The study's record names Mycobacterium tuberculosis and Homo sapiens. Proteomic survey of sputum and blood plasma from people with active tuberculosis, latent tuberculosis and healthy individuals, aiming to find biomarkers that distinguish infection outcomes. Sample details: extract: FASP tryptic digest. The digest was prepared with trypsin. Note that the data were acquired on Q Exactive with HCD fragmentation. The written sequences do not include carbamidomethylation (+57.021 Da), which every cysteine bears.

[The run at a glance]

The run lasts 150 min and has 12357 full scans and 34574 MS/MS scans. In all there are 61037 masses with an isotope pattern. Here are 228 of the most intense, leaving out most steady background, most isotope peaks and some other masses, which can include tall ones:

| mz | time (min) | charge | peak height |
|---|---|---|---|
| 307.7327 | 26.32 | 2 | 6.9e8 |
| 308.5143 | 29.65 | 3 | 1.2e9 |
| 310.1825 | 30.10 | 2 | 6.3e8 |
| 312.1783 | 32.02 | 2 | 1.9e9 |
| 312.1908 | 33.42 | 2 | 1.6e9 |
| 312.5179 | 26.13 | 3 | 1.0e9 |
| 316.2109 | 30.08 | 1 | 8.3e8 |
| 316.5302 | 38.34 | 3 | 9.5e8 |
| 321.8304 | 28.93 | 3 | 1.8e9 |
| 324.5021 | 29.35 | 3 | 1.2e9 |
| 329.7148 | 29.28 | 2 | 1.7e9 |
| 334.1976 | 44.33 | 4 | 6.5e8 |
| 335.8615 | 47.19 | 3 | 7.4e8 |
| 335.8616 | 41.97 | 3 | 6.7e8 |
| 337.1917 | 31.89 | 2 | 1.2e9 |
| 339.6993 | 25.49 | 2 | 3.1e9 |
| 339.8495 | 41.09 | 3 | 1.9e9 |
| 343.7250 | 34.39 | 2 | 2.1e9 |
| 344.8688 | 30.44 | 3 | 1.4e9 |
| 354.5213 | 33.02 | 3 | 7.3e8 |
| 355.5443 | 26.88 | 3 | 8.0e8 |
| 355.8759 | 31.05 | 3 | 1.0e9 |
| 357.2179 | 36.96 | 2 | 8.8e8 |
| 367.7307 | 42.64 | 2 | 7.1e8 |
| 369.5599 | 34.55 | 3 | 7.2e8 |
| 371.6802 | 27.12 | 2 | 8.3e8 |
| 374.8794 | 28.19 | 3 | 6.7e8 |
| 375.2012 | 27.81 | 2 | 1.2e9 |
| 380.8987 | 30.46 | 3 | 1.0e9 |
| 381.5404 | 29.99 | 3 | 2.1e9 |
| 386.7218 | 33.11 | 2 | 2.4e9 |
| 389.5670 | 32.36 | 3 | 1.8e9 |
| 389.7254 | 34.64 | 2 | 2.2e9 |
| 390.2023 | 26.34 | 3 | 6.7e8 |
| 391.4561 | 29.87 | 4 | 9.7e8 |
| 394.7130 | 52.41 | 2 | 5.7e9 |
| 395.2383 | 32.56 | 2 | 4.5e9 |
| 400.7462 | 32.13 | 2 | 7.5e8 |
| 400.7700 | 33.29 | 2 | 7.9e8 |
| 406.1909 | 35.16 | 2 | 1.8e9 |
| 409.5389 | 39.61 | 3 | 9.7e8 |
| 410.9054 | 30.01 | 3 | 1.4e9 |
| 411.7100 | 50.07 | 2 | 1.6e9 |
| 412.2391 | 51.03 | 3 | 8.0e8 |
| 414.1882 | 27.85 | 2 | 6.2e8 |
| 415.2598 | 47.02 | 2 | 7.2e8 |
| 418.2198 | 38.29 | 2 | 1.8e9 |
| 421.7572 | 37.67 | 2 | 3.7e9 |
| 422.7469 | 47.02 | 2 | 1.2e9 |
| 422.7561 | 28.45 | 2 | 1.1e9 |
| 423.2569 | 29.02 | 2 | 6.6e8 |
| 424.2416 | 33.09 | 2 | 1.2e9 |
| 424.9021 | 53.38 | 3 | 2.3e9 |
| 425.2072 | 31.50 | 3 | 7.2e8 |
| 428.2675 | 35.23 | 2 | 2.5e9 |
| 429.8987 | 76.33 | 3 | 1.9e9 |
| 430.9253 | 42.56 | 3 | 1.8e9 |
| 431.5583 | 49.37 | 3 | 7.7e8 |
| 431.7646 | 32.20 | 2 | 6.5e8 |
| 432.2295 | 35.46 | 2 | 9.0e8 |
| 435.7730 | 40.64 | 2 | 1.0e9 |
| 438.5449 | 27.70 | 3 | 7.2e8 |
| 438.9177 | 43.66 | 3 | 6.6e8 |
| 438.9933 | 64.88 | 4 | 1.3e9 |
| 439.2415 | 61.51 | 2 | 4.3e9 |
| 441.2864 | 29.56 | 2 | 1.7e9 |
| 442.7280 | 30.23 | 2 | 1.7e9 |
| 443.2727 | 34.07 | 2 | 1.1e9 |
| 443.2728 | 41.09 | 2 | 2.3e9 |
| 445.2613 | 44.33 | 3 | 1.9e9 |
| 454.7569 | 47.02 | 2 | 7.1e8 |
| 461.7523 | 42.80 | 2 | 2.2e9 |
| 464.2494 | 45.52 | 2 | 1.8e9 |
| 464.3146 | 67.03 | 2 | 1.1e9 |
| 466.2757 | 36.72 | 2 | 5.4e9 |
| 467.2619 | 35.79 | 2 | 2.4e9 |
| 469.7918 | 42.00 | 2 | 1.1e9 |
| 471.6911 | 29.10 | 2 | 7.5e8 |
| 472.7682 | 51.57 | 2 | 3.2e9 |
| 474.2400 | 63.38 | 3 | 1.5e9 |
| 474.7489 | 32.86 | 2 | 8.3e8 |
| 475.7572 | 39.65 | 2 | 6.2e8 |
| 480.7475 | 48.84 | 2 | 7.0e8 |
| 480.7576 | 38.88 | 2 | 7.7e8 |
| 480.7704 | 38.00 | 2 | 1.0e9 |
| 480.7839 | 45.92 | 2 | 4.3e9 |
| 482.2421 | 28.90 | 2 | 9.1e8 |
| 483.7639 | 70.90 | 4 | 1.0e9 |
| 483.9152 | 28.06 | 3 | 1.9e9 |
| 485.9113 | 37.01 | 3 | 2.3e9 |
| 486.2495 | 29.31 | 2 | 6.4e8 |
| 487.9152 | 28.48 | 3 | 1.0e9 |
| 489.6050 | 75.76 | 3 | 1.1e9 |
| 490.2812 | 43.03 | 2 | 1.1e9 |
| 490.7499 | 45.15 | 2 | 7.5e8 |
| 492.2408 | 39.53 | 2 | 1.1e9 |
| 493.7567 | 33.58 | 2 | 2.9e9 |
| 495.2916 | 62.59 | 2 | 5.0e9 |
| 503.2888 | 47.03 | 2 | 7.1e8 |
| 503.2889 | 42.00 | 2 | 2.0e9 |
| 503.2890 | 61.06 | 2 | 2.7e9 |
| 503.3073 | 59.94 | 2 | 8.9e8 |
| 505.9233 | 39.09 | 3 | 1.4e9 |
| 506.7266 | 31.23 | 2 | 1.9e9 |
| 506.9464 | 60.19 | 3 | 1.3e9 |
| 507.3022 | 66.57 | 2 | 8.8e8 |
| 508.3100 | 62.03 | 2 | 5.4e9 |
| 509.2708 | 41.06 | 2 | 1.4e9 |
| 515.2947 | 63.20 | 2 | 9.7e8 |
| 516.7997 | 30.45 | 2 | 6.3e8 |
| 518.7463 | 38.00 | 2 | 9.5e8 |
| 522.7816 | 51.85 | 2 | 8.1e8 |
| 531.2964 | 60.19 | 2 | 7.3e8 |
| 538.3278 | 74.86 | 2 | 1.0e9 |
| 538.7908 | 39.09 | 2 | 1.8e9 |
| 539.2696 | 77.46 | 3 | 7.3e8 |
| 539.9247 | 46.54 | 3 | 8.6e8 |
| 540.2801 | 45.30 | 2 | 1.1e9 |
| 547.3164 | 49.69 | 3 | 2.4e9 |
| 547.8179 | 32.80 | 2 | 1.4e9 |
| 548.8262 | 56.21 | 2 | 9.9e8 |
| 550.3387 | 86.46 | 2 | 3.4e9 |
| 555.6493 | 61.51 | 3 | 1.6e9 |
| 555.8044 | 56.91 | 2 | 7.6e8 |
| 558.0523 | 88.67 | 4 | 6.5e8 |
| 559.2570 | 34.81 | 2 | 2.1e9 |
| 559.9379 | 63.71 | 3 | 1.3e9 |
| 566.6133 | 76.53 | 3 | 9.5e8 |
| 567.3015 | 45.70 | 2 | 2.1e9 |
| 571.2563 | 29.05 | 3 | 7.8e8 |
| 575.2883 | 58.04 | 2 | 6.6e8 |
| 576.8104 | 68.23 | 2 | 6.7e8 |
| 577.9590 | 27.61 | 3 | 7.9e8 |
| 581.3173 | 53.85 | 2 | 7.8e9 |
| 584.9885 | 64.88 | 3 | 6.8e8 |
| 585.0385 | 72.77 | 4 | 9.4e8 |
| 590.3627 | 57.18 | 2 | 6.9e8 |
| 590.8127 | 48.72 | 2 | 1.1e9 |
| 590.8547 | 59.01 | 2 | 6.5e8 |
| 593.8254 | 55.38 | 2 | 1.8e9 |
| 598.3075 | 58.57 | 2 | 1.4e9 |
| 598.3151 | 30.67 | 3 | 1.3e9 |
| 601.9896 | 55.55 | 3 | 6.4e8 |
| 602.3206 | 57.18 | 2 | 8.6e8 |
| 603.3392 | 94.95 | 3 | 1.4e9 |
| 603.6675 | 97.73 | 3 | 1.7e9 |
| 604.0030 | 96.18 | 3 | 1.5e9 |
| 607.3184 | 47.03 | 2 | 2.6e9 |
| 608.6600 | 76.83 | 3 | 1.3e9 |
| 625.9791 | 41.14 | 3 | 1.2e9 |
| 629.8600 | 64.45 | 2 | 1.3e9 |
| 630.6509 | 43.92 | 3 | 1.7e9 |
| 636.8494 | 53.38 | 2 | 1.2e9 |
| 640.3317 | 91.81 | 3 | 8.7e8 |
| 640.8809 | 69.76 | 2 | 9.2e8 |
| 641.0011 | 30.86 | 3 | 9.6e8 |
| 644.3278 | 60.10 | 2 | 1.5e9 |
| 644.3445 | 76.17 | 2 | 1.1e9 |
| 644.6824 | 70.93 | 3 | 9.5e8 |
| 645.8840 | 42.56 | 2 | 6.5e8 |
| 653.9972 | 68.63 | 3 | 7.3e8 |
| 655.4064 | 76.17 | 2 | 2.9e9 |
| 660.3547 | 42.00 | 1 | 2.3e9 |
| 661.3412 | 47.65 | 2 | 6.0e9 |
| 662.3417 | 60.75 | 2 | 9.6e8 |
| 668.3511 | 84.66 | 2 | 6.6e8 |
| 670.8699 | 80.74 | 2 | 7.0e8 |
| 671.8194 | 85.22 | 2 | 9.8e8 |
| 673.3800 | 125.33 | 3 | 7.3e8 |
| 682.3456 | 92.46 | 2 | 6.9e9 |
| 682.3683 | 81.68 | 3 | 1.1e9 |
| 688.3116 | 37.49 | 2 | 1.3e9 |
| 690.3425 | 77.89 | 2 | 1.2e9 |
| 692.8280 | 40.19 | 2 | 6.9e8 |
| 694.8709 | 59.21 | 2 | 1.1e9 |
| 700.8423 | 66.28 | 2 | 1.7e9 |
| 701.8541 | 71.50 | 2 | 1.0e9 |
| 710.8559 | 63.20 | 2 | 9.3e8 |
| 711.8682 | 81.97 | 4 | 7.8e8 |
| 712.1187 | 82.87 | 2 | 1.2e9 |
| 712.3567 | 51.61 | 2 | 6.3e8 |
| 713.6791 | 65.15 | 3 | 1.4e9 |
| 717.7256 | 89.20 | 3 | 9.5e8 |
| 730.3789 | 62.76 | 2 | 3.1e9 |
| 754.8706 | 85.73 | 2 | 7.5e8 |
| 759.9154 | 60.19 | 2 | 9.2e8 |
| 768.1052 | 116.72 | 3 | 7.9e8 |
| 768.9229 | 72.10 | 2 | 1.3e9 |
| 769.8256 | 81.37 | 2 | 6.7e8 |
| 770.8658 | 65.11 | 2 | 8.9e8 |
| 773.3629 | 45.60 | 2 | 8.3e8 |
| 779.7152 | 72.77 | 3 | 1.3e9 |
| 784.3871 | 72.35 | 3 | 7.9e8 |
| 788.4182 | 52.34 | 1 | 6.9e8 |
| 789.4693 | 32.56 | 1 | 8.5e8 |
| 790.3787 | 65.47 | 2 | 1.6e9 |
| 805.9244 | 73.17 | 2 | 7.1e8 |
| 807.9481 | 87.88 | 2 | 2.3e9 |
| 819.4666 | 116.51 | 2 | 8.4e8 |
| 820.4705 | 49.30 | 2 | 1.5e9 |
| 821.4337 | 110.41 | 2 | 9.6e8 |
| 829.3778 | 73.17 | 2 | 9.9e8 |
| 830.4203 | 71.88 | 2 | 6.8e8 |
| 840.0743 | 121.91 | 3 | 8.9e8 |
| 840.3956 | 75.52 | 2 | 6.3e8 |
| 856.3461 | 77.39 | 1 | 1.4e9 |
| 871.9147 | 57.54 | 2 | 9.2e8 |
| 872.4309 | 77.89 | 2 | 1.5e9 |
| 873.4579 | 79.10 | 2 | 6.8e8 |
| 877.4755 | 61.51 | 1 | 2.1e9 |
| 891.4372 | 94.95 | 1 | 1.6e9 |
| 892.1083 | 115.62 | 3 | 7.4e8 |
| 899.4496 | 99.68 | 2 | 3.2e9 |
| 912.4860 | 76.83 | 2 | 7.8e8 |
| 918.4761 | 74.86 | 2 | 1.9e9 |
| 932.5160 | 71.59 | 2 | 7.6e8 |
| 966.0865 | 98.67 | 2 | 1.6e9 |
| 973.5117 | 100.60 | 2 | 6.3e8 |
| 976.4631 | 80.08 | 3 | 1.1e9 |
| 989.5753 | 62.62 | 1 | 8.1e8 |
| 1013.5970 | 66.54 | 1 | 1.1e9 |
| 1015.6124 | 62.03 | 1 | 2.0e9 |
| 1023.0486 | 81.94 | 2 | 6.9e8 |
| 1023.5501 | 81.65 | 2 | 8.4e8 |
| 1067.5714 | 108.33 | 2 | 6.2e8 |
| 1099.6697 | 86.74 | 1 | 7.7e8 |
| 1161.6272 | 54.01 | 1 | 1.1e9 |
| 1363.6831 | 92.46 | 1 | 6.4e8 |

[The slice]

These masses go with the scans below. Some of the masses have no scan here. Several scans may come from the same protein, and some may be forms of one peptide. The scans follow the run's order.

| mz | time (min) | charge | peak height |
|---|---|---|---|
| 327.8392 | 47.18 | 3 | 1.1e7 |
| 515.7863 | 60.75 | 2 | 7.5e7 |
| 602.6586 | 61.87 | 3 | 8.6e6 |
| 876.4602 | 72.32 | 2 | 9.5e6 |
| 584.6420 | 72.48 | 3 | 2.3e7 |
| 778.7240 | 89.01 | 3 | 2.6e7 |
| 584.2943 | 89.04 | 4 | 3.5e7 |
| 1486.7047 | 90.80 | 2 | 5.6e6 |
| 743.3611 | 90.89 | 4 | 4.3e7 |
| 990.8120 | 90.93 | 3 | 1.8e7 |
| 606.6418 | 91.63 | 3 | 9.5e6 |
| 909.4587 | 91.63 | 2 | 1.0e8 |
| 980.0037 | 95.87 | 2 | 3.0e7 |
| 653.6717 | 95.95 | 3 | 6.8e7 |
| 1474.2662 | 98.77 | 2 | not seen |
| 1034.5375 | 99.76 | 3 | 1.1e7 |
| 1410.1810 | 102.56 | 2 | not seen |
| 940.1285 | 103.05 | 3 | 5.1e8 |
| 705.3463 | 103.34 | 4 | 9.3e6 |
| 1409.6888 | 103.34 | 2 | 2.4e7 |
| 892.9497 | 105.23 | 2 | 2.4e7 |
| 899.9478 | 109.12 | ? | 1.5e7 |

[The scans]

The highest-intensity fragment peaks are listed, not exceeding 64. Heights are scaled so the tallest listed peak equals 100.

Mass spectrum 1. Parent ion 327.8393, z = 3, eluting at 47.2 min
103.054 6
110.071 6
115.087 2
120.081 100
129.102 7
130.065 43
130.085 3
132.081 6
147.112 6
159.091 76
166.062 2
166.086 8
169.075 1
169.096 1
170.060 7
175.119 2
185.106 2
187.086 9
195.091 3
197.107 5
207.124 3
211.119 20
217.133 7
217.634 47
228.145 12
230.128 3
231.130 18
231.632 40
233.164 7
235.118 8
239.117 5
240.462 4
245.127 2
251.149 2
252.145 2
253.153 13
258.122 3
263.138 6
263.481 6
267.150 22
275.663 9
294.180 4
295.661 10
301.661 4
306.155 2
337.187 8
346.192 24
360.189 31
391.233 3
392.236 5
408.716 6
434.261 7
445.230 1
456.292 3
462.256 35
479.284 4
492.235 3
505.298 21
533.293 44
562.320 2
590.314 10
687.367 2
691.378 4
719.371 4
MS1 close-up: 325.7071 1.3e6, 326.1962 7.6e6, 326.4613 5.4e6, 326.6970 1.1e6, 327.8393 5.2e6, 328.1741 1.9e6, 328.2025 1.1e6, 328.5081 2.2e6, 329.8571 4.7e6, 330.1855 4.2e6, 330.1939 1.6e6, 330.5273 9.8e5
Peak identities: [(166.09, "y1"), (263.14, "y2"), (228.15, "b2"), (462.26, "b4"), (231.63, "b4 2+"), (533.29, "b5"), (267.15, "b5 2+"), (719.37, "b6"), (360.19, "b6 2+"), (408.72, "b7 2+"), (245.13, "y2-H2O"), (211.12, "b2-NH3"), (445.23, "b4-NH3"), (434.26, "a4"), (505.30, "a5"), (691.38, "a6"), (207.12, "int(PH-CO)"), (230.13, "int(AW-CO)"), (235.12, "int(PH)"), (258.12, "int(AW)"), (306.16, "int(PHA)"), (492.24, "int(PHAW)"), (110.07, "Imm-H"), (120.08, "Imm-F"), (159.09, "Imm-W")]
Match: ARPHAWPF 98%
From: Neutrophil elastase (ELANE, P08246)

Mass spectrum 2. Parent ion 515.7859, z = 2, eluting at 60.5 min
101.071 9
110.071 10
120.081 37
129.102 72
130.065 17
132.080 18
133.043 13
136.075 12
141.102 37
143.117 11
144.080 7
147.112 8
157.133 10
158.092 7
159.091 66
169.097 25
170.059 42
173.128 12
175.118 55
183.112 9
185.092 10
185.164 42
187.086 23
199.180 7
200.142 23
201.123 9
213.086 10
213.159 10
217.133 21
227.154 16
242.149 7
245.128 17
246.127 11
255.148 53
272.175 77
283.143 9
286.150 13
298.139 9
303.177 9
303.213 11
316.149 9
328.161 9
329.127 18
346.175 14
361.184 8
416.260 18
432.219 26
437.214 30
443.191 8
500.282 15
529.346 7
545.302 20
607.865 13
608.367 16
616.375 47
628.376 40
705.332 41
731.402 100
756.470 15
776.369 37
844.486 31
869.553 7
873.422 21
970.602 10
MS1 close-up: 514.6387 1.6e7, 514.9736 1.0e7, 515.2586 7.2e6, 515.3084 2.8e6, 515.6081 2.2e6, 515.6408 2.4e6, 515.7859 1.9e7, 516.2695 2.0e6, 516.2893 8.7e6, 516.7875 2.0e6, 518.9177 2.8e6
Peak identities: [(175.12, "y1"), (303.18, "y2"), (416.26, "y3"), (529.35, "y4"), (616.38, "y5"), (731.40, "y6"), (844.49, "y7"), (158.09, "y1-NH3"), (286.15, "y2-NH3"), (272.18, "a2"), (298.14, "int(IDS-H2O)"), (316.15, "int(IDS)"), (101.07, "Imm-Q"), (159.09, "Imm-W")]
Match: WIDSIIQR 99%
From: Neutrophil elastase (ELANE, P08246)

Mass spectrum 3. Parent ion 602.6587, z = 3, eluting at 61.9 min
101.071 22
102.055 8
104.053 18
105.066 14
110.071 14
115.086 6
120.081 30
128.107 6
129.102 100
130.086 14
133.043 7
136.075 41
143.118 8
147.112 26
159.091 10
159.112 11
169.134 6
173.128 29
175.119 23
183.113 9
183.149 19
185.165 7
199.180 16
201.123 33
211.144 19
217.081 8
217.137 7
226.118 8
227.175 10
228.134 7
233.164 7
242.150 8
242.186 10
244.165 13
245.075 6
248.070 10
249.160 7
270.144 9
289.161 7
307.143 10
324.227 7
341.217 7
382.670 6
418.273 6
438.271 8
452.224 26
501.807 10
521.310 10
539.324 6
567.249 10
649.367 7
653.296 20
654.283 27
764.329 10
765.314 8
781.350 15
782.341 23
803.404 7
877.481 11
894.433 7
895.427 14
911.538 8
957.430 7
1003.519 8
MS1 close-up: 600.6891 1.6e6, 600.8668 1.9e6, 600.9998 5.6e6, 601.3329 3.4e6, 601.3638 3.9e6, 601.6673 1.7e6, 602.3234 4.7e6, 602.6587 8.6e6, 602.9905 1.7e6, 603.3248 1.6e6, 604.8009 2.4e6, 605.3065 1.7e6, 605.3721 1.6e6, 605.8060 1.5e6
Peak identities: [(175.12, "y1"), (289.16, "y2"), (452.22, "y3"), (567.25, "y4"), (654.28, "y5"), (782.34, "y6"), (895.43, "y7"), (242.19, "b2"), (911.54, "b8"), (764.33, "y6-H2O"), (765.31, "y6-NH3"), (382.67, "y6-H2O 2+"), (324.23, "int(PLL)"), (341.22, "int(LLN)"), (438.27, "int(PLLN)"), (101.07, "Imm-Q"), (104.05, "Imm-M"), (136.08, "Imm-Y")]
Match: LKPLLNTMIQSN[Deamidated]YNR 98%
From: Transcobalamin-1 (TCN1, P20061)

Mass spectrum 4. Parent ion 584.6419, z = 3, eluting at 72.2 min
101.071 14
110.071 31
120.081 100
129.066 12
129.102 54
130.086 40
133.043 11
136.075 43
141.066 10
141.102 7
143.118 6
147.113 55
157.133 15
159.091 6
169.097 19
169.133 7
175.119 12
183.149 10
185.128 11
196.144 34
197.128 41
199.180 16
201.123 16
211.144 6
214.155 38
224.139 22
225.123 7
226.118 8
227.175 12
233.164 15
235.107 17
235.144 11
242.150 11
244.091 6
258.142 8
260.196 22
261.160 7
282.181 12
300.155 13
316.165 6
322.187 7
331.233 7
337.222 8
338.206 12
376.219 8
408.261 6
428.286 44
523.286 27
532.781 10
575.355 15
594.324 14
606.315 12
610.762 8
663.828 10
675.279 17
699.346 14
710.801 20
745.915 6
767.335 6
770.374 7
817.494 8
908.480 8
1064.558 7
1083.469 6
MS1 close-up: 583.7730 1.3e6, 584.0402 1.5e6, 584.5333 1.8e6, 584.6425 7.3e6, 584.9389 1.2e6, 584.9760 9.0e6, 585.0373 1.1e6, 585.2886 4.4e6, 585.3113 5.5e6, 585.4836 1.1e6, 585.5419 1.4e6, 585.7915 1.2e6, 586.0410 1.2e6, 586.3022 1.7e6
Peak identities: [(147.11, "y1"), (260.20, "y2"), (331.23, "y3"), (428.29, "y4"), (575.36, "y5"), (817.49, "y7"), (1064.56, "y9"), (532.78, "y9 2+"), (606.32, "y10 2+"), (663.83, "y11 2+"), (699.35, "y12 2+"), (242.15, "b2"), (129.10, "y1-H2O"), (130.09, "y1-NH3"), (224.14, "b2-H2O"), (225.12, "b2-NH3"), (337.22, "b3-H2O"), (338.21, "b3-NH3"), (408.26, "b4-H2O"), (523.29, "b5-H2O"), (101.07, "a1"), (214.16, "a2"), (141.10, "int(PA-CO)"), (157.13, "int(LA-CO)"), (169.10, "int(PA)"), (185.13, "int(LA)"), (199.18, "int(LL-CO)"), (227.18, "int(LL)"), (235.11, "int(FS)"), (282.18, "int(PAI)"), (300.16, "int(LAD)"), (316.17, "int(FPA)"), (120.08, "Imm-F"), (133.04, "Imm-C(cam)")]
Match: QLLADFSCNKFPAIK 99%
From: Protein-glutamine gamma-glutamyltransferase E (TGM3, Q08188)

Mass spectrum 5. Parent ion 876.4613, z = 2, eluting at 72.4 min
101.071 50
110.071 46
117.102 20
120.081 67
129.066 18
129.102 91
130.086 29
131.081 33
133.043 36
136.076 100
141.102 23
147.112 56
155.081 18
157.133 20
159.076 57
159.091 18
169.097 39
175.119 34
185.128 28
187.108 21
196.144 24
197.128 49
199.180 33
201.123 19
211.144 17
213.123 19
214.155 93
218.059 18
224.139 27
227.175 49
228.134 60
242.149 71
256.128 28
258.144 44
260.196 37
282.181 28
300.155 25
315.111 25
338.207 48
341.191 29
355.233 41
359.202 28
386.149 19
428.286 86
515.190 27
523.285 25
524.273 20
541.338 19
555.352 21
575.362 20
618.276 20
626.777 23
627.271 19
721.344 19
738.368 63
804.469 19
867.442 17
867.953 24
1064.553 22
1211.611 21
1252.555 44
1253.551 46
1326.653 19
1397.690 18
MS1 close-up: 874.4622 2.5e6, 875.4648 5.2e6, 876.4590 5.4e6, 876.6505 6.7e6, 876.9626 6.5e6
The same neutral mass as scan 4, at another charge and at about the same time. Shared peaks include that scan's b2, y1, y2, y4 and y9.
Peak identities: [(147.11, "y1"), (260.20, "y2"), (428.29, "y4"), (1064.55, "y9"), (1211.61, "y10"), (1326.65, "y11"), (1397.69, "y12"), (242.15, "b2"), (355.23, "b3"), (129.10, "y1-H2O"), (130.09, "y1-NH3"), (224.14, "b2-H2O"), (338.21, "b3-NH3"), (523.29, "b5-H2O"), (524.27, "b5-NH3"), (101.07, "a1"), (214.16, "a2"), (867.95, "parent-NH3 2+"), (282.18, "int(PAI)"), (300.16, "int(LAD)"), (120.08, "Imm-F"), (133.04, "Imm-C(cam)")]
Match: QLLADFSCNKFPAIK 99%
From: Protein-glutamine gamma-glutamyltransferase E (TGM3, Q08188)

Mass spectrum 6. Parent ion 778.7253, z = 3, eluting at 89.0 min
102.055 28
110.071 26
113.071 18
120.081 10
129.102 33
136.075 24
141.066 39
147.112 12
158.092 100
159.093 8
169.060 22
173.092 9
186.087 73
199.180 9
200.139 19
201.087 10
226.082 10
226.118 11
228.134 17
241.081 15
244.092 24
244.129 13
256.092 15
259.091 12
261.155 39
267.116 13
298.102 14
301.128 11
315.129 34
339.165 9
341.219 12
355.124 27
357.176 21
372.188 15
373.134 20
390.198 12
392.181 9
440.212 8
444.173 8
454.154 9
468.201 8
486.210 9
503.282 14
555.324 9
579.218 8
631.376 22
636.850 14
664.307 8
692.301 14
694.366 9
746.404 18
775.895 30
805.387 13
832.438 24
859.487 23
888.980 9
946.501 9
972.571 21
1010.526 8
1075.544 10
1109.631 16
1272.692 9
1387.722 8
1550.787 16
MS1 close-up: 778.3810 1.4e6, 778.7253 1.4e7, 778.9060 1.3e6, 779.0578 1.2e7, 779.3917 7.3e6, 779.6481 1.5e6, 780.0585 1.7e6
Peak identities: [(147.11, "y1"), (261.16, "y2"), (390.20, "y3"), (503.28, "y4"), (631.38, "y5"), (746.40, "y6"), (859.49, "y7"), (972.57, "y8"), (1109.63, "y9"), (555.32, "y9 2+"), (1272.69, "y10"), (636.85, "y10 2+"), (1387.72, "y11"), (694.37, "y11 2+"), (1550.79, "y12"), (775.90, "y12 2+"), (832.44, "y13 2+"), (888.98, "y14 2+"), (1010.53, "y16 2+"), (186.09, "b2"), (315.13, "b3"), (444.17, "b4"), (129.10, "y1-H2O"), (244.13, "y2-NH3"), (372.19, "y3-H2O"), (169.06, "b2-NH3"), (298.10, "b3-NH3"), (158.09, "a2"), (173.09, "int(AE-CO)"), (200.14, "int(NL-CO)"), (201.09, "int(AE)"), (226.08, "int(EN-H2O)"), (228.13, "int(NL)"), (241.08, "int(EE-H2O)"), (244.09, "int(EN)"), (259.09, "int(EE)"), (301.13, "int(YH)"), (339.17, "int(ENL-H2O)"), (341.22, "int(NLI)"), (355.12, "int(EEN-H2O)"), (357.18, "int(ENL)"), (373.13, "int(EEN)"), (392.18, "int(IYD)"), (579.22, "int(YDYH)"), (102.06, "Imm-E"), (110.07, "Imm-H"), (136.08, "Imm-Y")]
Match: NAEENLIYDYHLIDKLENK 99%
From: Transcobalamin-1 (TCN1, P20061)

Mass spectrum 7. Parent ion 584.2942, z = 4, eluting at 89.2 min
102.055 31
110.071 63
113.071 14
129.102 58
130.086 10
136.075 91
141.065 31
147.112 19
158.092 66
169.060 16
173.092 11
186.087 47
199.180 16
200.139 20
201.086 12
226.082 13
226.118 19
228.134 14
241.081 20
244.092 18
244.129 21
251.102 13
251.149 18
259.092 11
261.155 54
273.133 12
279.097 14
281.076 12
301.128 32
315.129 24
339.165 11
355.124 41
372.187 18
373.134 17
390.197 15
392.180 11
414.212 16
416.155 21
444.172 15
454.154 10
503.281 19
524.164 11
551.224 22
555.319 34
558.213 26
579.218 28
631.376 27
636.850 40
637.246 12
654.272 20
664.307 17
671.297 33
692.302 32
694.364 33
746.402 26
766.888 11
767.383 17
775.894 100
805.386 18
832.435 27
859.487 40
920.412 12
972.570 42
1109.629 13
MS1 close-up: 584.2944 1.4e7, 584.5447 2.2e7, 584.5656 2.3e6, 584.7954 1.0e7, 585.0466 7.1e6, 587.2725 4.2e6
Same neutral mass as scan 6, in a different charge state and at about the same time. Shared peaks include scan 6's y7, y8, y9, y9 2+, y10 2+, y11 2+, y12 2+ and y13 2+.
Peak identities: [(147.11, "y1"), (261.16, "y2"), (390.20, "y3"), (503.28, "y4"), (631.38, "y5"), (746.40, "y6"), (859.49, "y7"), (972.57, "y8"), (1109.63, "y9"), (555.32, "y9 2+"), (636.85, "y10 2+"), (694.36, "y11 2+"), (775.89, "y12 2+"), (832.44, "y13 2+"), (186.09, "b2"), (315.13, "b3"), (444.17, "b4"), (558.21, "b5"), (671.30, "b6"), (129.10, "y1-H2O"), (130.09, "y1-NH3"), (244.13, "y2-NH3"), (372.19, "y3-H2O"), (766.89, "y12-H2O 2+"), (767.38, "y12-NH3 2+"), (169.06, "b2-NH3"), (654.27, "b6-NH3"), (158.09, "a2"), (173.09, "int(AE-CO)"), (200.14, "int(NL-CO)"), (201.09, "int(AE)"), (226.08, "int(EN-H2O)"), (228.13, "int(NL)"), (241.08, "int(EE-H2O)"), (244.09, "int(EN)"), (251.10, "int(YD-CO)"), (251.15, "int(HL)"), (259.09, "int(EE)"), (273.13, "int(YH-CO)"), (279.10, "int(YD)"), (301.13, "int(YH)"), (355.12, "int(EEN-H2O)"), (373.13, "int(EEN)"), (392.18, "int(IYD)"), (414.21, "int(YHL)"), (416.16, "int(DYH)"), (579.22, "int(YDYH)"), (102.06, "Imm-E"), (110.07, "Imm-H"), (136.08, "Imm-Y")]
Match: NAEENLIYDYHLIDKLENK 99%
From: Transcobalamin-1 (TCN1, P20061)

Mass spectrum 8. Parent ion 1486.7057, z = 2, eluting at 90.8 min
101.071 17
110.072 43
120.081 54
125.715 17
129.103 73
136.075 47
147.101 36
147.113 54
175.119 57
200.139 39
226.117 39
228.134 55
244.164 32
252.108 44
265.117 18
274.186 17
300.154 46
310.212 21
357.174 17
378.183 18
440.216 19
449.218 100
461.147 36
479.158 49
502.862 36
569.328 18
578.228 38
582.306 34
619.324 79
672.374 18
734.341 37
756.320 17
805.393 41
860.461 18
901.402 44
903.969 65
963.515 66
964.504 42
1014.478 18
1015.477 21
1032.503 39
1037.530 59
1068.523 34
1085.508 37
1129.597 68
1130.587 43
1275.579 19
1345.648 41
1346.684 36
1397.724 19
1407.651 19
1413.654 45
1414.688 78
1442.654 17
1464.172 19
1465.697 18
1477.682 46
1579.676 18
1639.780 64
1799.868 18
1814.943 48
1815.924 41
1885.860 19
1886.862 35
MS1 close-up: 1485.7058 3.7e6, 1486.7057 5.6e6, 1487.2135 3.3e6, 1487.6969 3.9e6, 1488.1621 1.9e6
Peak identities: [(175.12, "y1"), (274.19, "y2"), (672.37, "y6"), (1068.52, "y9"), (1886.86, "y17"), (252.11, "b3"), (901.40, "b9"), (1014.48, "b10"), (1085.51, "b11"), (1885.86, "b19-H2O"), (1477.68, "parent-NH3 2+"), (110.07, "Imm-H"), (120.08, "Imm-F"), (1015.48, "b10 iso1")]
Match: GGHFCGATLIAPN[Deamidated]FVMSAAHCVANVNVR via the M+1 peak 80%
From: Neutrophil elastase (ELANE, P08246), if the peptide is right

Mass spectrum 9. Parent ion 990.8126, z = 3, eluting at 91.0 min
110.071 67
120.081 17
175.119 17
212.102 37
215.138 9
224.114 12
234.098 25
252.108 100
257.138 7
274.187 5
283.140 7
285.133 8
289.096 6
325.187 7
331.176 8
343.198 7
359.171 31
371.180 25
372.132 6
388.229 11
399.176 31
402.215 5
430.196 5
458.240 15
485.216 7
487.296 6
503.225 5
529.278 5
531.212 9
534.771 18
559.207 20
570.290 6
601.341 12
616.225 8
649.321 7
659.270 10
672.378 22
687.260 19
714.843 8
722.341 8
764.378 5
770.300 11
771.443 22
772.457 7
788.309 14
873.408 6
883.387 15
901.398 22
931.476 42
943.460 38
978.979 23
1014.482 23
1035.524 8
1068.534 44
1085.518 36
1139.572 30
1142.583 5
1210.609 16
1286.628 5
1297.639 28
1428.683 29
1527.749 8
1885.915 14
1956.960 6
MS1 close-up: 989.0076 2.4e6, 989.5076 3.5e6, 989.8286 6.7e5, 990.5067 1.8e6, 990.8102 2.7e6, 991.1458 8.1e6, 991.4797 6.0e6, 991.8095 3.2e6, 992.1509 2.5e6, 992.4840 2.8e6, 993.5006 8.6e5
Peak identities: [(175.12, "y1"), (274.19, "y2"), (388.23, "y3"), (487.30, "y4"), (601.34, "y5"), (672.38, "y6"), (771.44, "y7"), (931.48, "y8"), (1068.53, "y9"), (534.77, "y9 2+"), (1139.57, "y10"), (570.29, "y10 2+"), (1210.61, "y11"), (1297.64, "y12"), (649.32, "y12 2+"), (1428.68, "y13"), (714.84, "y13 2+"), (1527.75, "y14"), (764.38, "y14 2+"), (1885.92, "y17"), (943.46, "y17 2+"), (1956.96, "y18"), (978.98, "y18 2+"), (1035.52, "y19 2+"), (1142.58, "y21 2+"), (1286.63, "y24 2+"), (252.11, "b3"), (399.18, "b4"), (559.21, "b5"), (616.23, "b6"), (687.26, "b7"), (788.31, "b8"), (901.40, "b9"), (1014.48, "b10"), (1085.52, "b11"), (722.34, "b14 2+"), (234.10, "b3-H2O"), (770.30, "b8-H2O"), (883.39, "b9-H2O"), (224.11, "a3"), (371.18, "a4"), (531.21, "a5"), (659.27, "a7"), (873.41, "a9"), (212.10, "int(PN)"), (215.14, "int(TL)"), (257.14, "int(HF-CO)"), (283.14, "int(APN)"), (285.13, "int(HF)"), (289.10, "int(CGA)"), (343.20, "int(GATL)"), (359.17, "int(PNF)"), (458.24, "int(PNFV)"), (110.07, "Imm-H"), (120.08, "Imm-F")]
Match: GGHFCGATLIAPNFVMSAAHCVANVNVR 99%
From: Neutrophil elastase (ELANE, P08246)

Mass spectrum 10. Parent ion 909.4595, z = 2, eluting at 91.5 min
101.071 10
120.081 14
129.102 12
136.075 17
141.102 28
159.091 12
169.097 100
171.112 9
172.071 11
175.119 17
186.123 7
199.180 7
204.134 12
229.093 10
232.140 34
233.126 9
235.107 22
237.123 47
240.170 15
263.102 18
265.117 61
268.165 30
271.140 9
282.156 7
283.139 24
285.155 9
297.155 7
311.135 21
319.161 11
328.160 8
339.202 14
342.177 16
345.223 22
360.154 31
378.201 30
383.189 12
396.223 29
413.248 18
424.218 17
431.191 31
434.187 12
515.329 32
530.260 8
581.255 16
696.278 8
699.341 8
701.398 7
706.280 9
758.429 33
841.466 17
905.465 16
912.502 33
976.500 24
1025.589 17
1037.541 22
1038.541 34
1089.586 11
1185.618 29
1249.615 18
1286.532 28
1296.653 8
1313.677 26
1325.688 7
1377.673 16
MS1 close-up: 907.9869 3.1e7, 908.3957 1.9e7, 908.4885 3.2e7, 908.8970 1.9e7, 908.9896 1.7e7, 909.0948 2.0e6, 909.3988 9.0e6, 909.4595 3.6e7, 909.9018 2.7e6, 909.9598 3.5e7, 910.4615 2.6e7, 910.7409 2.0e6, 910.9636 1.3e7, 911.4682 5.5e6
Peak identities: [(175.12, "y1"), (232.14, "y2"), (345.22, "y3"), (515.33, "y5"), (758.43, "y7"), (905.47, "y8"), (976.50, "y9"), (1089.59, "y10"), (1249.62, "y11"), (1377.67, "y12"), (171.11, "b2"), (285.16, "b3"), (342.18, "b4"), (841.47, "y8-CH4SO"), (912.50, "y9-CH4SO"), (1025.59, "y10-CH4SO"), (1185.62, "y11-CH4SO"), (1313.68, "y12-CH4SO"), (424.22, "b5-NH3"), (229.09, "int(GNG)"), (271.14, "int(NGV)"), (328.16, "int(GNGV)"), (101.07, "Imm-Q"), (159.09, "Imm-W")]
Match: LGNGVQCLAM[Oxidation]GWGLLGR 99%
From: Neutrophil elastase (ELANE, P08246)

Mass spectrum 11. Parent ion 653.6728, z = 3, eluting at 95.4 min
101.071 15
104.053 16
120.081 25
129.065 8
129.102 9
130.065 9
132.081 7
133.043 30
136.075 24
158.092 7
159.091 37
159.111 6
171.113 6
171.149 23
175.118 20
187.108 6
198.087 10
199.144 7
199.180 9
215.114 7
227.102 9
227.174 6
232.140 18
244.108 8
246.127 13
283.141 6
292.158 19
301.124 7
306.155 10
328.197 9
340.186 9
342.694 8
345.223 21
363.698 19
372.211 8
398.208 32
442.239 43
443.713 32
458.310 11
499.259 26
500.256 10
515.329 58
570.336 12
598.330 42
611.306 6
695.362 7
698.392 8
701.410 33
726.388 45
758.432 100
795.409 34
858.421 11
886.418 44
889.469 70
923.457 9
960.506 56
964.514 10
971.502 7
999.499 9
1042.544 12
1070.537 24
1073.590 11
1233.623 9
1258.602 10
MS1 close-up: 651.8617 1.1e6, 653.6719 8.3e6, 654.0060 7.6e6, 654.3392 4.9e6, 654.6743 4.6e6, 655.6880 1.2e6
Against scan 10, this peptide measures about 141.09 Da heavier. The peaks in common include scan 10's y1, y2, y3, y5 and y7.
Peak identities: [(175.12, "y1"), (232.14, "y2"), (345.22, "y3"), (458.31, "y4"), (515.33, "y5"), (701.41, "y6"), (758.43, "y7"), (889.47, "y8"), (960.51, "y9"), (1073.59, "y10"), (1233.62, "y11"), (442.24, "b4"), (499.26, "b5"), (598.33, "b6"), (726.39, "b7"), (363.70, "b7 2+"), (886.42, "b8"), (443.71, "b8 2+"), (999.50, "b9"), (500.26, "b9 2+"), (1070.54, "b10"), (1258.60, "b12"), (158.09, "y1-NH3"), (215.11, "y2-NH3"), (328.20, "y3-NH3"), (342.69, "y6-NH3 2+"), (570.34, "a6"), (698.39, "a7"), (858.42, "a8"), (971.50, "a9"), (1042.54, "a10"), (171.11, "int(LG)"), (199.18, "int(LL-CO)"), (227.17, "int(LL)"), (244.11, "int(GW)"), (101.07, "Imm-Q"), (104.05, "Imm-M"), (133.04, "Imm-C(cam)"), (159.09, "Imm-W")]
Match: RLGN[Deamidated]GVQCLAMGWGLLGR 90%
From: Neutrophil elastase (ELANE, P08246)

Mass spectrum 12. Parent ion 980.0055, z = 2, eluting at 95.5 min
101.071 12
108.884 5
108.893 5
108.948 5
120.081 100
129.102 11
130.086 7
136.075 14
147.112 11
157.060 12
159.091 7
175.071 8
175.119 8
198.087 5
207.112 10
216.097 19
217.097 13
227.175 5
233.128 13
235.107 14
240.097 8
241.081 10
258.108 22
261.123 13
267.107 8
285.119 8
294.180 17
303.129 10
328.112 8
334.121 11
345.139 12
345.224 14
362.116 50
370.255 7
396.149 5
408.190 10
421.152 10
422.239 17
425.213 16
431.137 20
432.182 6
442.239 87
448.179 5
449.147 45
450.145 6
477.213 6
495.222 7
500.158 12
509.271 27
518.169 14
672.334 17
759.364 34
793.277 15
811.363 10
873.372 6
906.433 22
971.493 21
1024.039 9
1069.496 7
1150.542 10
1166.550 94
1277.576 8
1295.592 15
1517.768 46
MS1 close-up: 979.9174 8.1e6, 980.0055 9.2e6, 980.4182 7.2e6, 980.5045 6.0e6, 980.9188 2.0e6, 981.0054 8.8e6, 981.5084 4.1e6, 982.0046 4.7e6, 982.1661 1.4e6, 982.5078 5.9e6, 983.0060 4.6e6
Peak identities: -
Match: unknown

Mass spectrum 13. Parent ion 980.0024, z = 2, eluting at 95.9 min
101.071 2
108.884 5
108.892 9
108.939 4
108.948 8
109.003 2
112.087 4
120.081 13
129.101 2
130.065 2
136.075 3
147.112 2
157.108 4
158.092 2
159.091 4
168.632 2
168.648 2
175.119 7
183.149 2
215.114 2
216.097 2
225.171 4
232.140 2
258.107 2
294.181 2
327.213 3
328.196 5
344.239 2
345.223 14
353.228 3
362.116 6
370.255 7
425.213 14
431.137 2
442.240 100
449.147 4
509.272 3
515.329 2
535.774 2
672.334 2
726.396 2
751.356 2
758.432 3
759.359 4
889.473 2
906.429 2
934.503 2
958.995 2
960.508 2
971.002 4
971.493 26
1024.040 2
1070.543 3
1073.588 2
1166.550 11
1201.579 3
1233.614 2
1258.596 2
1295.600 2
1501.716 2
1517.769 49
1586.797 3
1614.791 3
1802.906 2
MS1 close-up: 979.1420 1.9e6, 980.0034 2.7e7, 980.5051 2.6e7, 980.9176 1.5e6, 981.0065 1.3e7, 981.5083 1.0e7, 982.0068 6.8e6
The same neutral mass as scan 11, at another charge and at about the same time. The peaks in common include scan 11's y2, y3, y5, y7, y8, y9, y10 and y11.
Peak identities: [(175.12, "y1"), (232.14, "y2"), (345.22, "y3"), (515.33, "y5"), (758.43, "y7"), (889.47, "y8"), (960.51, "y9"), (1073.59, "y10"), (1233.61, "y11"), (1517.77, "y14"), (1802.91, "y17"), (327.21, "b3"), (442.24, "b4"), (726.40, "b7"), (1070.54, "b10"), (535.77, "b10 2+"), (1201.58, "b11"), (1258.60, "b12"), (1501.72, "b14"), (751.36, "b14 2+"), (1614.79, "b15"), (157.11, "y1-H2O"), (158.09, "y1-NH3"), (215.11, "y2-NH3"), (328.20, "y3-NH3"), (425.21, "b4-NH3"), (1586.80, "a15"), (971.00, "parent-H2O 2+"), (971.49, "parent-NH3 2+"), (101.07, "Imm-Q"), (112.09, "Imm-R-NH3"), (159.09, "Imm-W")]
Match: RLGN[Deamidated]GVQCLAMGWGLLGR 99%
From: Neutrophil elastase (ELANE, P08246)

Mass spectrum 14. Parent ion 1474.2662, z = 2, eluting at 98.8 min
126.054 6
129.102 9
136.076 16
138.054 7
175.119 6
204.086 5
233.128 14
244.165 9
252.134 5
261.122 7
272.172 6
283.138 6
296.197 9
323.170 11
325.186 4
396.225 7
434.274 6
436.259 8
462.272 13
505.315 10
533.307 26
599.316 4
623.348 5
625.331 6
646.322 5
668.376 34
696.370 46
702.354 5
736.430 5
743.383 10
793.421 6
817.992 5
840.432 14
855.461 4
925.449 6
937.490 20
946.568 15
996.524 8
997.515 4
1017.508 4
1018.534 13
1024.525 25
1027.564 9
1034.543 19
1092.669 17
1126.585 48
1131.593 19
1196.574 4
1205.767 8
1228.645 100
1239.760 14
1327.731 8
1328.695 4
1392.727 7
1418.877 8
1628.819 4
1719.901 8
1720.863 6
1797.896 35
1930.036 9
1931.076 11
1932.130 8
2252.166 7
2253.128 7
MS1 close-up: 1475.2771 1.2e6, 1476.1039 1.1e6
Peak identities: [(175.12, "y1"), (646.32, "y6"), (743.38, "y7"), (840.43, "y8"), (937.49, "y9"), (1034.54, "y10"), (1131.59, "y11"), (1228.65, "y12"), (1327.73, "y13"), (2252.17, "y22"), (1126.59, "y22 2+"), (1392.73, "y28 2+"), (261.12, "b2"), (625.33, "b6"), (696.37, "b7"), (793.42, "b8"), (1018.53, "b10"), (1719.90, "b17"), (1017.51, "y10-NH3"), (233.13, "a2"), (668.38, "a7"), (252.13, "int(PPG)"), (323.17, "int(PPQ)"), (462.27, "int(PPGPL)"), (533.31, "int(PPGPLA)"), (136.08, "Imm-Y")]
Match: YPPGPLAPPQPFGPGFVPPPPPPPYGPGR 99%
From: Submaxillary gland androgen-regulated protein 3B (SMR3B, P02814)

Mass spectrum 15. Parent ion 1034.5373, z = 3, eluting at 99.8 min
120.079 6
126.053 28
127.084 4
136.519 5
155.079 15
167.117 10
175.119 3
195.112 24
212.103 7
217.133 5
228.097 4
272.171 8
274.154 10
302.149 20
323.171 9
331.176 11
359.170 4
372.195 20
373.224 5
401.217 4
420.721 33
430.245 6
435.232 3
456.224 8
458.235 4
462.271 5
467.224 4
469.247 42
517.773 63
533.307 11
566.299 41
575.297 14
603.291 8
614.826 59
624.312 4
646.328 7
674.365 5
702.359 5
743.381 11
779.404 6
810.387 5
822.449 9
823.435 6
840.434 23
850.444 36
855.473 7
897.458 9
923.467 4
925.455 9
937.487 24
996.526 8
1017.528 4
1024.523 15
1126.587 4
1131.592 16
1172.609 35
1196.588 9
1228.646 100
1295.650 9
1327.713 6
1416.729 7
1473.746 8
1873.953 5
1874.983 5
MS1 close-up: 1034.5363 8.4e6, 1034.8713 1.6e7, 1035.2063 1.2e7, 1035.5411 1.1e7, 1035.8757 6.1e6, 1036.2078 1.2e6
Against scan 14, this peptide measures about 154.07 Da heavier. Shared peaks include scan 14's y6, y7, y8, y9, y11, y12, y13 and y22 2+. Moved by the same mass: that scan's b6 to 779.40 (b8 here), b7 to 850.44 (b9 here), b10 to 1172.61 (b12 here), b17 to 1873.95 (b19 here).
Peak identities: [(175.12, "y1"), (646.33, "y6"), (743.38, "y7"), (372.20, "y7 2+"), (840.43, "y8"), (420.72, "y8 2+"), (937.49, "y9"), (469.25, "y9 2+"), (517.77, "y10 2+"), (1131.59, "y11"), (566.30, "y11 2+"), (1228.65, "y12"), (614.83, "y12 2+"), (1327.71, "y13"), (1126.59, "y22 2+"), (155.08, "b2"), (779.40, "b8"), (850.44, "b9"), (1172.61, "b12"), (1416.73, "b14"), (1473.75, "b15"), (1873.95, "b19"), (127.08, "a2"), (822.45, "a9"), (167.12, "int(PP-CO)"), (195.11, "int(PP)"), (212.10, "int(GPG)"), (302.15, "int(PFG)"), (323.17, "int(PPQ)"), (359.17, "int(FGPG)"), (401.22, "int(PGFV)"), (456.22, "int(PFGPG)"), (462.27, "int(PPGPL)"), (533.31, "int(PPGPLA)"), (603.29, "int(PFGPGF)"), (624.31, "int(PPQPFG)"), (120.08, "Imm-F")]
Match: GPYPPGPLAPPQPFGPGFVPPPPPPPYGPGR 98%
From: Submaxillary gland androgen-regulated protein 3B (SMR3B, P02814)

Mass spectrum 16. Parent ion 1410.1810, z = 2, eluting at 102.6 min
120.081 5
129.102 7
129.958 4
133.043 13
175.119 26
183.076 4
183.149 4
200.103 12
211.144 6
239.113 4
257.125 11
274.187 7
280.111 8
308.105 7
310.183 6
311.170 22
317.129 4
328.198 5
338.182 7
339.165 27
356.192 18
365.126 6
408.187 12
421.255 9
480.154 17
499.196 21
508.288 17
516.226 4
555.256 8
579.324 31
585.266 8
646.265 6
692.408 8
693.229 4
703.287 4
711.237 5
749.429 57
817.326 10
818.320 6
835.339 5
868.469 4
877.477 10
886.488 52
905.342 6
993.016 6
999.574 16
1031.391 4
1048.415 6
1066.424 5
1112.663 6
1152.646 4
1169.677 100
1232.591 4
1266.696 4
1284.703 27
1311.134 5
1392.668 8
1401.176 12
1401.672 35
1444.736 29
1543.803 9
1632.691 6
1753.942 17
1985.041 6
Peak identities: [(175.12, "y1"), (274.19, "y2"), (421.26, "y3"), (508.29, "y4"), (579.32, "y5"), (692.41, "y6"), (749.43, "y7"), (886.49, "y8"), (999.57, "y9"), (1112.66, "y10"), (1169.68, "y11"), (1284.70, "y12"), (1444.74, "y13"), (1543.80, "y14"), (1753.94, "y16"), (877.48, "y16 2+"), (1985.04, "y19"), (993.02, "y19 2+"), (1232.59, "y23 2+"), (200.10, "b2"), (257.13, "b3"), (356.19, "b4"), (516.23, "b5"), (835.34, "b8"), (1066.42, "b11"), (1152.65, "y11-NH3"), (1266.70, "y12-H2O"), (183.08, "b2-NH3"), (239.11, "b3-H2O"), (338.18, "b4-H2O"), (339.17, "b4-NH3"), (499.20, "b5-NH3"), (646.27, "b6-NH3"), (703.29, "b7-NH3"), (817.33, "b8-H2O"), (818.32, "b8-NH3"), (905.34, "b9-NH3"), (1048.42, "b11-H2O"), (328.20, "a4"), (1401.18, "parent-H2O 2+"), (1401.67, "parent-NH3 2+"), (183.15, "int(PL-CO)"), (211.14, "int(PL)"), (280.11, "int(CF-CO)"), (308.11, "int(CF)"), (317.13, "int(GVC)"), (365.13, "int(CFG)"), (480.15, "int(CFGD)"), (585.27, "int(PLVCN[Deamidated])"), (120.08, "Imm-F"), (133.04, "Imm-C(cam)")]
Match: QAGVCFGDSGSPLVCN[Deamidated]GLIHGIASFVR 99%
From: Neutrophil elastase (ELANE, P08246)

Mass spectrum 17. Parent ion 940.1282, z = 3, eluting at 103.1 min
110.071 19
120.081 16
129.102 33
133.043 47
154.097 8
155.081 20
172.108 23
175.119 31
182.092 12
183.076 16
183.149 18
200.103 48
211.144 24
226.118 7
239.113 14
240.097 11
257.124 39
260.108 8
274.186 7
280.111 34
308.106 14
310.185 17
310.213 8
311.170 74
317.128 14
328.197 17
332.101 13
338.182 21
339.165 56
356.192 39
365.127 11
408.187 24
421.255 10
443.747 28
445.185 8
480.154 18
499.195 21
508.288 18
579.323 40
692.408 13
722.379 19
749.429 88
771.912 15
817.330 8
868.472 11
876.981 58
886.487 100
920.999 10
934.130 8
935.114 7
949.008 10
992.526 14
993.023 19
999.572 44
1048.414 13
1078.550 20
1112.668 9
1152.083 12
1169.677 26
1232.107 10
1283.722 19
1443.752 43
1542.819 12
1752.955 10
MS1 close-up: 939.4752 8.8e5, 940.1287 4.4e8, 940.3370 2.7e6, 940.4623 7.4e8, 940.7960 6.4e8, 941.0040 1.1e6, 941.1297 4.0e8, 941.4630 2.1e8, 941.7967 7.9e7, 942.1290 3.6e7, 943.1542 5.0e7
Relative to scan 16, the neutral mass is about 0.98 Da lighter. Shared peaks include that scan's y3, y4, y5, y6, y7, y8, y9 and y11. Shifted by that mass, divided by the ion's charge: that scan's y12 to 1283.72, y13 to 1443.75, y14 to 1542.82, y16 to 1752.96, y16 2+ to 876.98.
Peak identities: [(175.12, "y1"), (274.19, "y2"), (421.26, "y3"), (508.29, "y4"), (579.32, "y5"), (692.41, "y6"), (749.43, "y7"), (886.49, "y8"), (443.75, "y8 2+"), (999.57, "y9"), (1169.68, "y11"), (1283.72, "y12"), (1443.75, "y13"), (722.38, "y13 2+"), (1542.82, "y14"), (771.91, "y14 2+"), (1752.96, "y16"), (876.98, "y16 2+"), (949.01, "y18 2+"), (992.53, "y19 2+"), (1078.55, "y21 2+"), (1152.08, "y22 2+"), (1232.11, "y23 2+"), (200.10, "b2"), (257.12, "b3"), (356.19, "b4"), (868.47, "y8-H2O"), (182.09, "b2-H2O"), (183.08, "b2-NH3"), (239.11, "b3-H2O"), (240.10, "b3-NH3"), (338.18, "b4-H2O"), (339.17, "b4-NH3"), (499.20, "b5-NH3"), (817.33, "b8-H2O"), (1048.41, "b11-H2O"), (172.11, "a2"), (328.20, "a4"), (934.13, "parent-H2O 3+"), (183.15, "int(PL-CO)"), (211.14, "int(PL)"), (260.11, "int(VC)"), (280.11, "int(CF-CO)"), (308.11, "int(CF)"), (310.21, "int(PLV)"), (317.13, "int(GVC)"), (332.10, "int(CNG)"), (365.13, "int(CFG)"), (445.19, "int(CNGL)"), (480.15, "int(CFGD)"), (110.07, "Imm-H"), (120.08, "Imm-F"), (133.04, "Imm-C(cam)"), (993.02, "y19 2+ iso1")]
Match: QAGVCFGDSGSPLVCNGLIHGIASFVR 99%
From: Neutrophil elastase (ELANE, P08246)

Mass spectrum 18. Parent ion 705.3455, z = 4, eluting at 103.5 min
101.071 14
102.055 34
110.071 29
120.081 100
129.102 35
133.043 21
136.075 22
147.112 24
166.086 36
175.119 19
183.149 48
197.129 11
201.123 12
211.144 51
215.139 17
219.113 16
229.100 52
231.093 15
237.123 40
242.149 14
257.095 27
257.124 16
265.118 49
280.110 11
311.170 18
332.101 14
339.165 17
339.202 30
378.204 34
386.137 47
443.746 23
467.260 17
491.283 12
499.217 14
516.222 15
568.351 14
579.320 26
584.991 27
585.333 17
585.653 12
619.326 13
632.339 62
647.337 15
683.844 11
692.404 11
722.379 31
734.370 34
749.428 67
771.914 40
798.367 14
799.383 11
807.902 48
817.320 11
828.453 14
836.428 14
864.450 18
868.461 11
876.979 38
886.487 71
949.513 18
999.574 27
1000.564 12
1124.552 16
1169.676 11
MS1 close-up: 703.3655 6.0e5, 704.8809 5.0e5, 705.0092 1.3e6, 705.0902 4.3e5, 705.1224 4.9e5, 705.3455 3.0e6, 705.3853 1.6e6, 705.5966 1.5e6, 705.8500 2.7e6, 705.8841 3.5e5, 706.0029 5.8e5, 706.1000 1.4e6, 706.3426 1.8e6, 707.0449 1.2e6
The same neutral mass as scan 17, in a different charge state and at about the same time. The peaks in common include that scan's y7, y8, y8 2+, y9, y11, y13 2+, y14 2+ and y16 2+.
Peak identities: [(175.12, "y1"), (579.32, "y5"), (692.40, "y6"), (749.43, "y7"), (886.49, "y8"), (443.75, "y8 2+"), (999.57, "y9"), (1169.68, "y11"), (722.38, "y13 2+"), (771.91, "y14 2+"), (828.45, "y15 2+"), (876.98, "y16 2+"), (584.99, "y16 3+"), (257.12, "b3"), (516.22, "b5"), (491.28, "y9-H2O 2+"), (868.46, "y16-NH3 2+"), (339.17, "b4-NH3"), (817.32, "b8-H2O"), (101.07, "a1"), (242.15, "int(GIA)"), (332.10, "int(CNG)"), (110.07, "Imm-H"), (120.08, "Imm-F"), (133.04, "Imm-C(cam)")]
Match: QAGVCFGDSGSPLVCNGLIHGIASFVR 99%
From: Neutrophil elastase (ELANE, P08246)

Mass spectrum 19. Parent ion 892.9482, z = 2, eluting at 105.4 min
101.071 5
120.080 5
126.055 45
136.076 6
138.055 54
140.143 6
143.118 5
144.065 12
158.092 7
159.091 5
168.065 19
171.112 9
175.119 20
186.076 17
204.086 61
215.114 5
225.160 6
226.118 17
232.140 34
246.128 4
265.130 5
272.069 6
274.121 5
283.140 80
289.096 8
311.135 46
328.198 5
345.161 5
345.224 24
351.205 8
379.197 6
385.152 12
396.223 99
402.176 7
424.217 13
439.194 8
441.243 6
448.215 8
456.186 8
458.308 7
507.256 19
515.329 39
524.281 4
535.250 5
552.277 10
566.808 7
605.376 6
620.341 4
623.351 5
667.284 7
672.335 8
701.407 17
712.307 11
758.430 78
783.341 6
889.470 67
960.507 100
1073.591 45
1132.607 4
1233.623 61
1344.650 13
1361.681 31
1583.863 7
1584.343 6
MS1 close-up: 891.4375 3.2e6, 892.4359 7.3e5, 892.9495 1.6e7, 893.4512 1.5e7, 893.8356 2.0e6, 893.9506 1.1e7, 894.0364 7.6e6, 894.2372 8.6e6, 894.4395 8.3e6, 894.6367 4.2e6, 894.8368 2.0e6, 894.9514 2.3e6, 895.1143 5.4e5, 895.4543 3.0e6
Compared with scan 10, this peptide measures about 33.02 Da lighter. Shared peaks include that scan's b2, y1, y2, y3, y5 and y7.
Peak identities: [(175.12, "y1"), (232.14, "y2"), (345.22, "y3"), (458.31, "y4"), (515.33, "y5"), (701.41, "y6"), (758.43, "y7"), (889.47, "y8"), (960.51, "y9"), (1073.59, "y10"), (1233.62, "y11"), (1361.68, "y12"), (171.11, "b2"), (424.22, "b5"), (552.28, "b6"), (712.31, "b7"), (158.09, "y1-NH3"), (215.11, "y2-NH3"), (328.20, "y3-NH3"), (1344.65, "y12-NH3"), (535.25, "b6-NH3"), (143.12, "a2"), (396.22, "a5"), (524.28, "a6"), (246.13, "int(CL-CO)"), (274.12, "int(CL)"), (289.10, "int(QC)"), (311.14, "int(GN[Ammonia-loss]GV)"), (345.16, "int(CLA)"), (101.07, "Imm-Q"), (159.09, "Imm-W")]
Match: LGN[Ammonia-loss]GVQCLAMGWGLLGR 75%
From: Neutrophil elastase (ELANE, P08246), if the peptide is right

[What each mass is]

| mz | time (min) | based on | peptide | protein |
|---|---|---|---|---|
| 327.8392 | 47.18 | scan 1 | ARPHAWPF | ELANE |
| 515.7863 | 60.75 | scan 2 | WIDSIIQR | ELANE |
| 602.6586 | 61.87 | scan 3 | LKPLLNTMIQSN[Deamidated]YNR | TCN1 |
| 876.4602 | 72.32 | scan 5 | QLLADFSCNKFPAIK | TGM3 |
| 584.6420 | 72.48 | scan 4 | QLLADFSCNKFPAIK | TGM3 |
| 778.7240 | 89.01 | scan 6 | NAEENLIYDYHLIDKLENK | TCN1 |
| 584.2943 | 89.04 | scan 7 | NAEENLIYDYHLIDKLENK | TCN1 |
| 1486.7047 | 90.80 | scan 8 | GGHFCGATLIAPN[Deamidated]FVMSAAHCVANVNVR via the M+1 peak (uncertain) | ELANE, if the peptide is right |
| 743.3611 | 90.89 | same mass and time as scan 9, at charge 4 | GGHFCGATLIAPNFVMSAAHCVANVNVR | ELANE |
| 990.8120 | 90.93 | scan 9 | GGHFCGATLIAPNFVMSAAHCVANVNVR | ELANE |
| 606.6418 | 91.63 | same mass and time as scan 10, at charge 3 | LGNGVQCLAM[Oxidation]GWGLLGR | ELANE |
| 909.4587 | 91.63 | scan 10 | LGNGVQCLAM[Oxidation]GWGLLGR | ELANE |
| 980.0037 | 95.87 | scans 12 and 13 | RLGN[Deamidated]GVQCLAMGWGLLGR | ELANE |
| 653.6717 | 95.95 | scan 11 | RLGN[Deamidated]GVQCLAMGWGLLGR | ELANE |
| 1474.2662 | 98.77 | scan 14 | YPPGPLAPPQPFGPGFVPPPPPPPYGPGR | SMR3B |
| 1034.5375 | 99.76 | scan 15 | GPYPPGPLAPPQPFGPGFVPPPPPPPYGPGR | SMR3B |
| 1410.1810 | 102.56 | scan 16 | QAGVCFGDSGSPLVCN[Deamidated]GLIHGIASFVR | ELANE |
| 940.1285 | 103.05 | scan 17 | QAGVCFGDSGSPLVCNGLIHGIASFVR | ELANE |
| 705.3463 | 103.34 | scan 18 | QAGVCFGDSGSPLVCNGLIHGIASFVR | ELANE |
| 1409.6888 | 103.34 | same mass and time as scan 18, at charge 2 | QAGVCFGDSGSPLVCNGLIHGIASFVR | ELANE |
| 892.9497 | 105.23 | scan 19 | LGN[Ammonia-loss]GVQCLAMGWGLLGR (uncertain) | ELANE, if the peptide is right |
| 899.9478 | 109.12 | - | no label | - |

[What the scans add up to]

- Scans 1, 2, 9, 10, 11, 13, 16, 17 and 18: 6 peptides of Neutrophil elastase (ELANE, P08246). These scans cover residues 36-43, 51-78, 144-161, 194-220 and 241-248 of its 267 residues. Scans 8 and 19 may belong here too.
- Scans 3, 6 and 7: 2 peptides of Transcobalamin-1 (TCN1, P20061). These scans cover residues 36-50 and 107-125 of its 433 residues.
- Scans 14 and 15: 2 peptides of Submaxillary gland androgen-regulated protein 3B (SMR3B, P02814). These scans cover residues 28-58 of its 79 residues.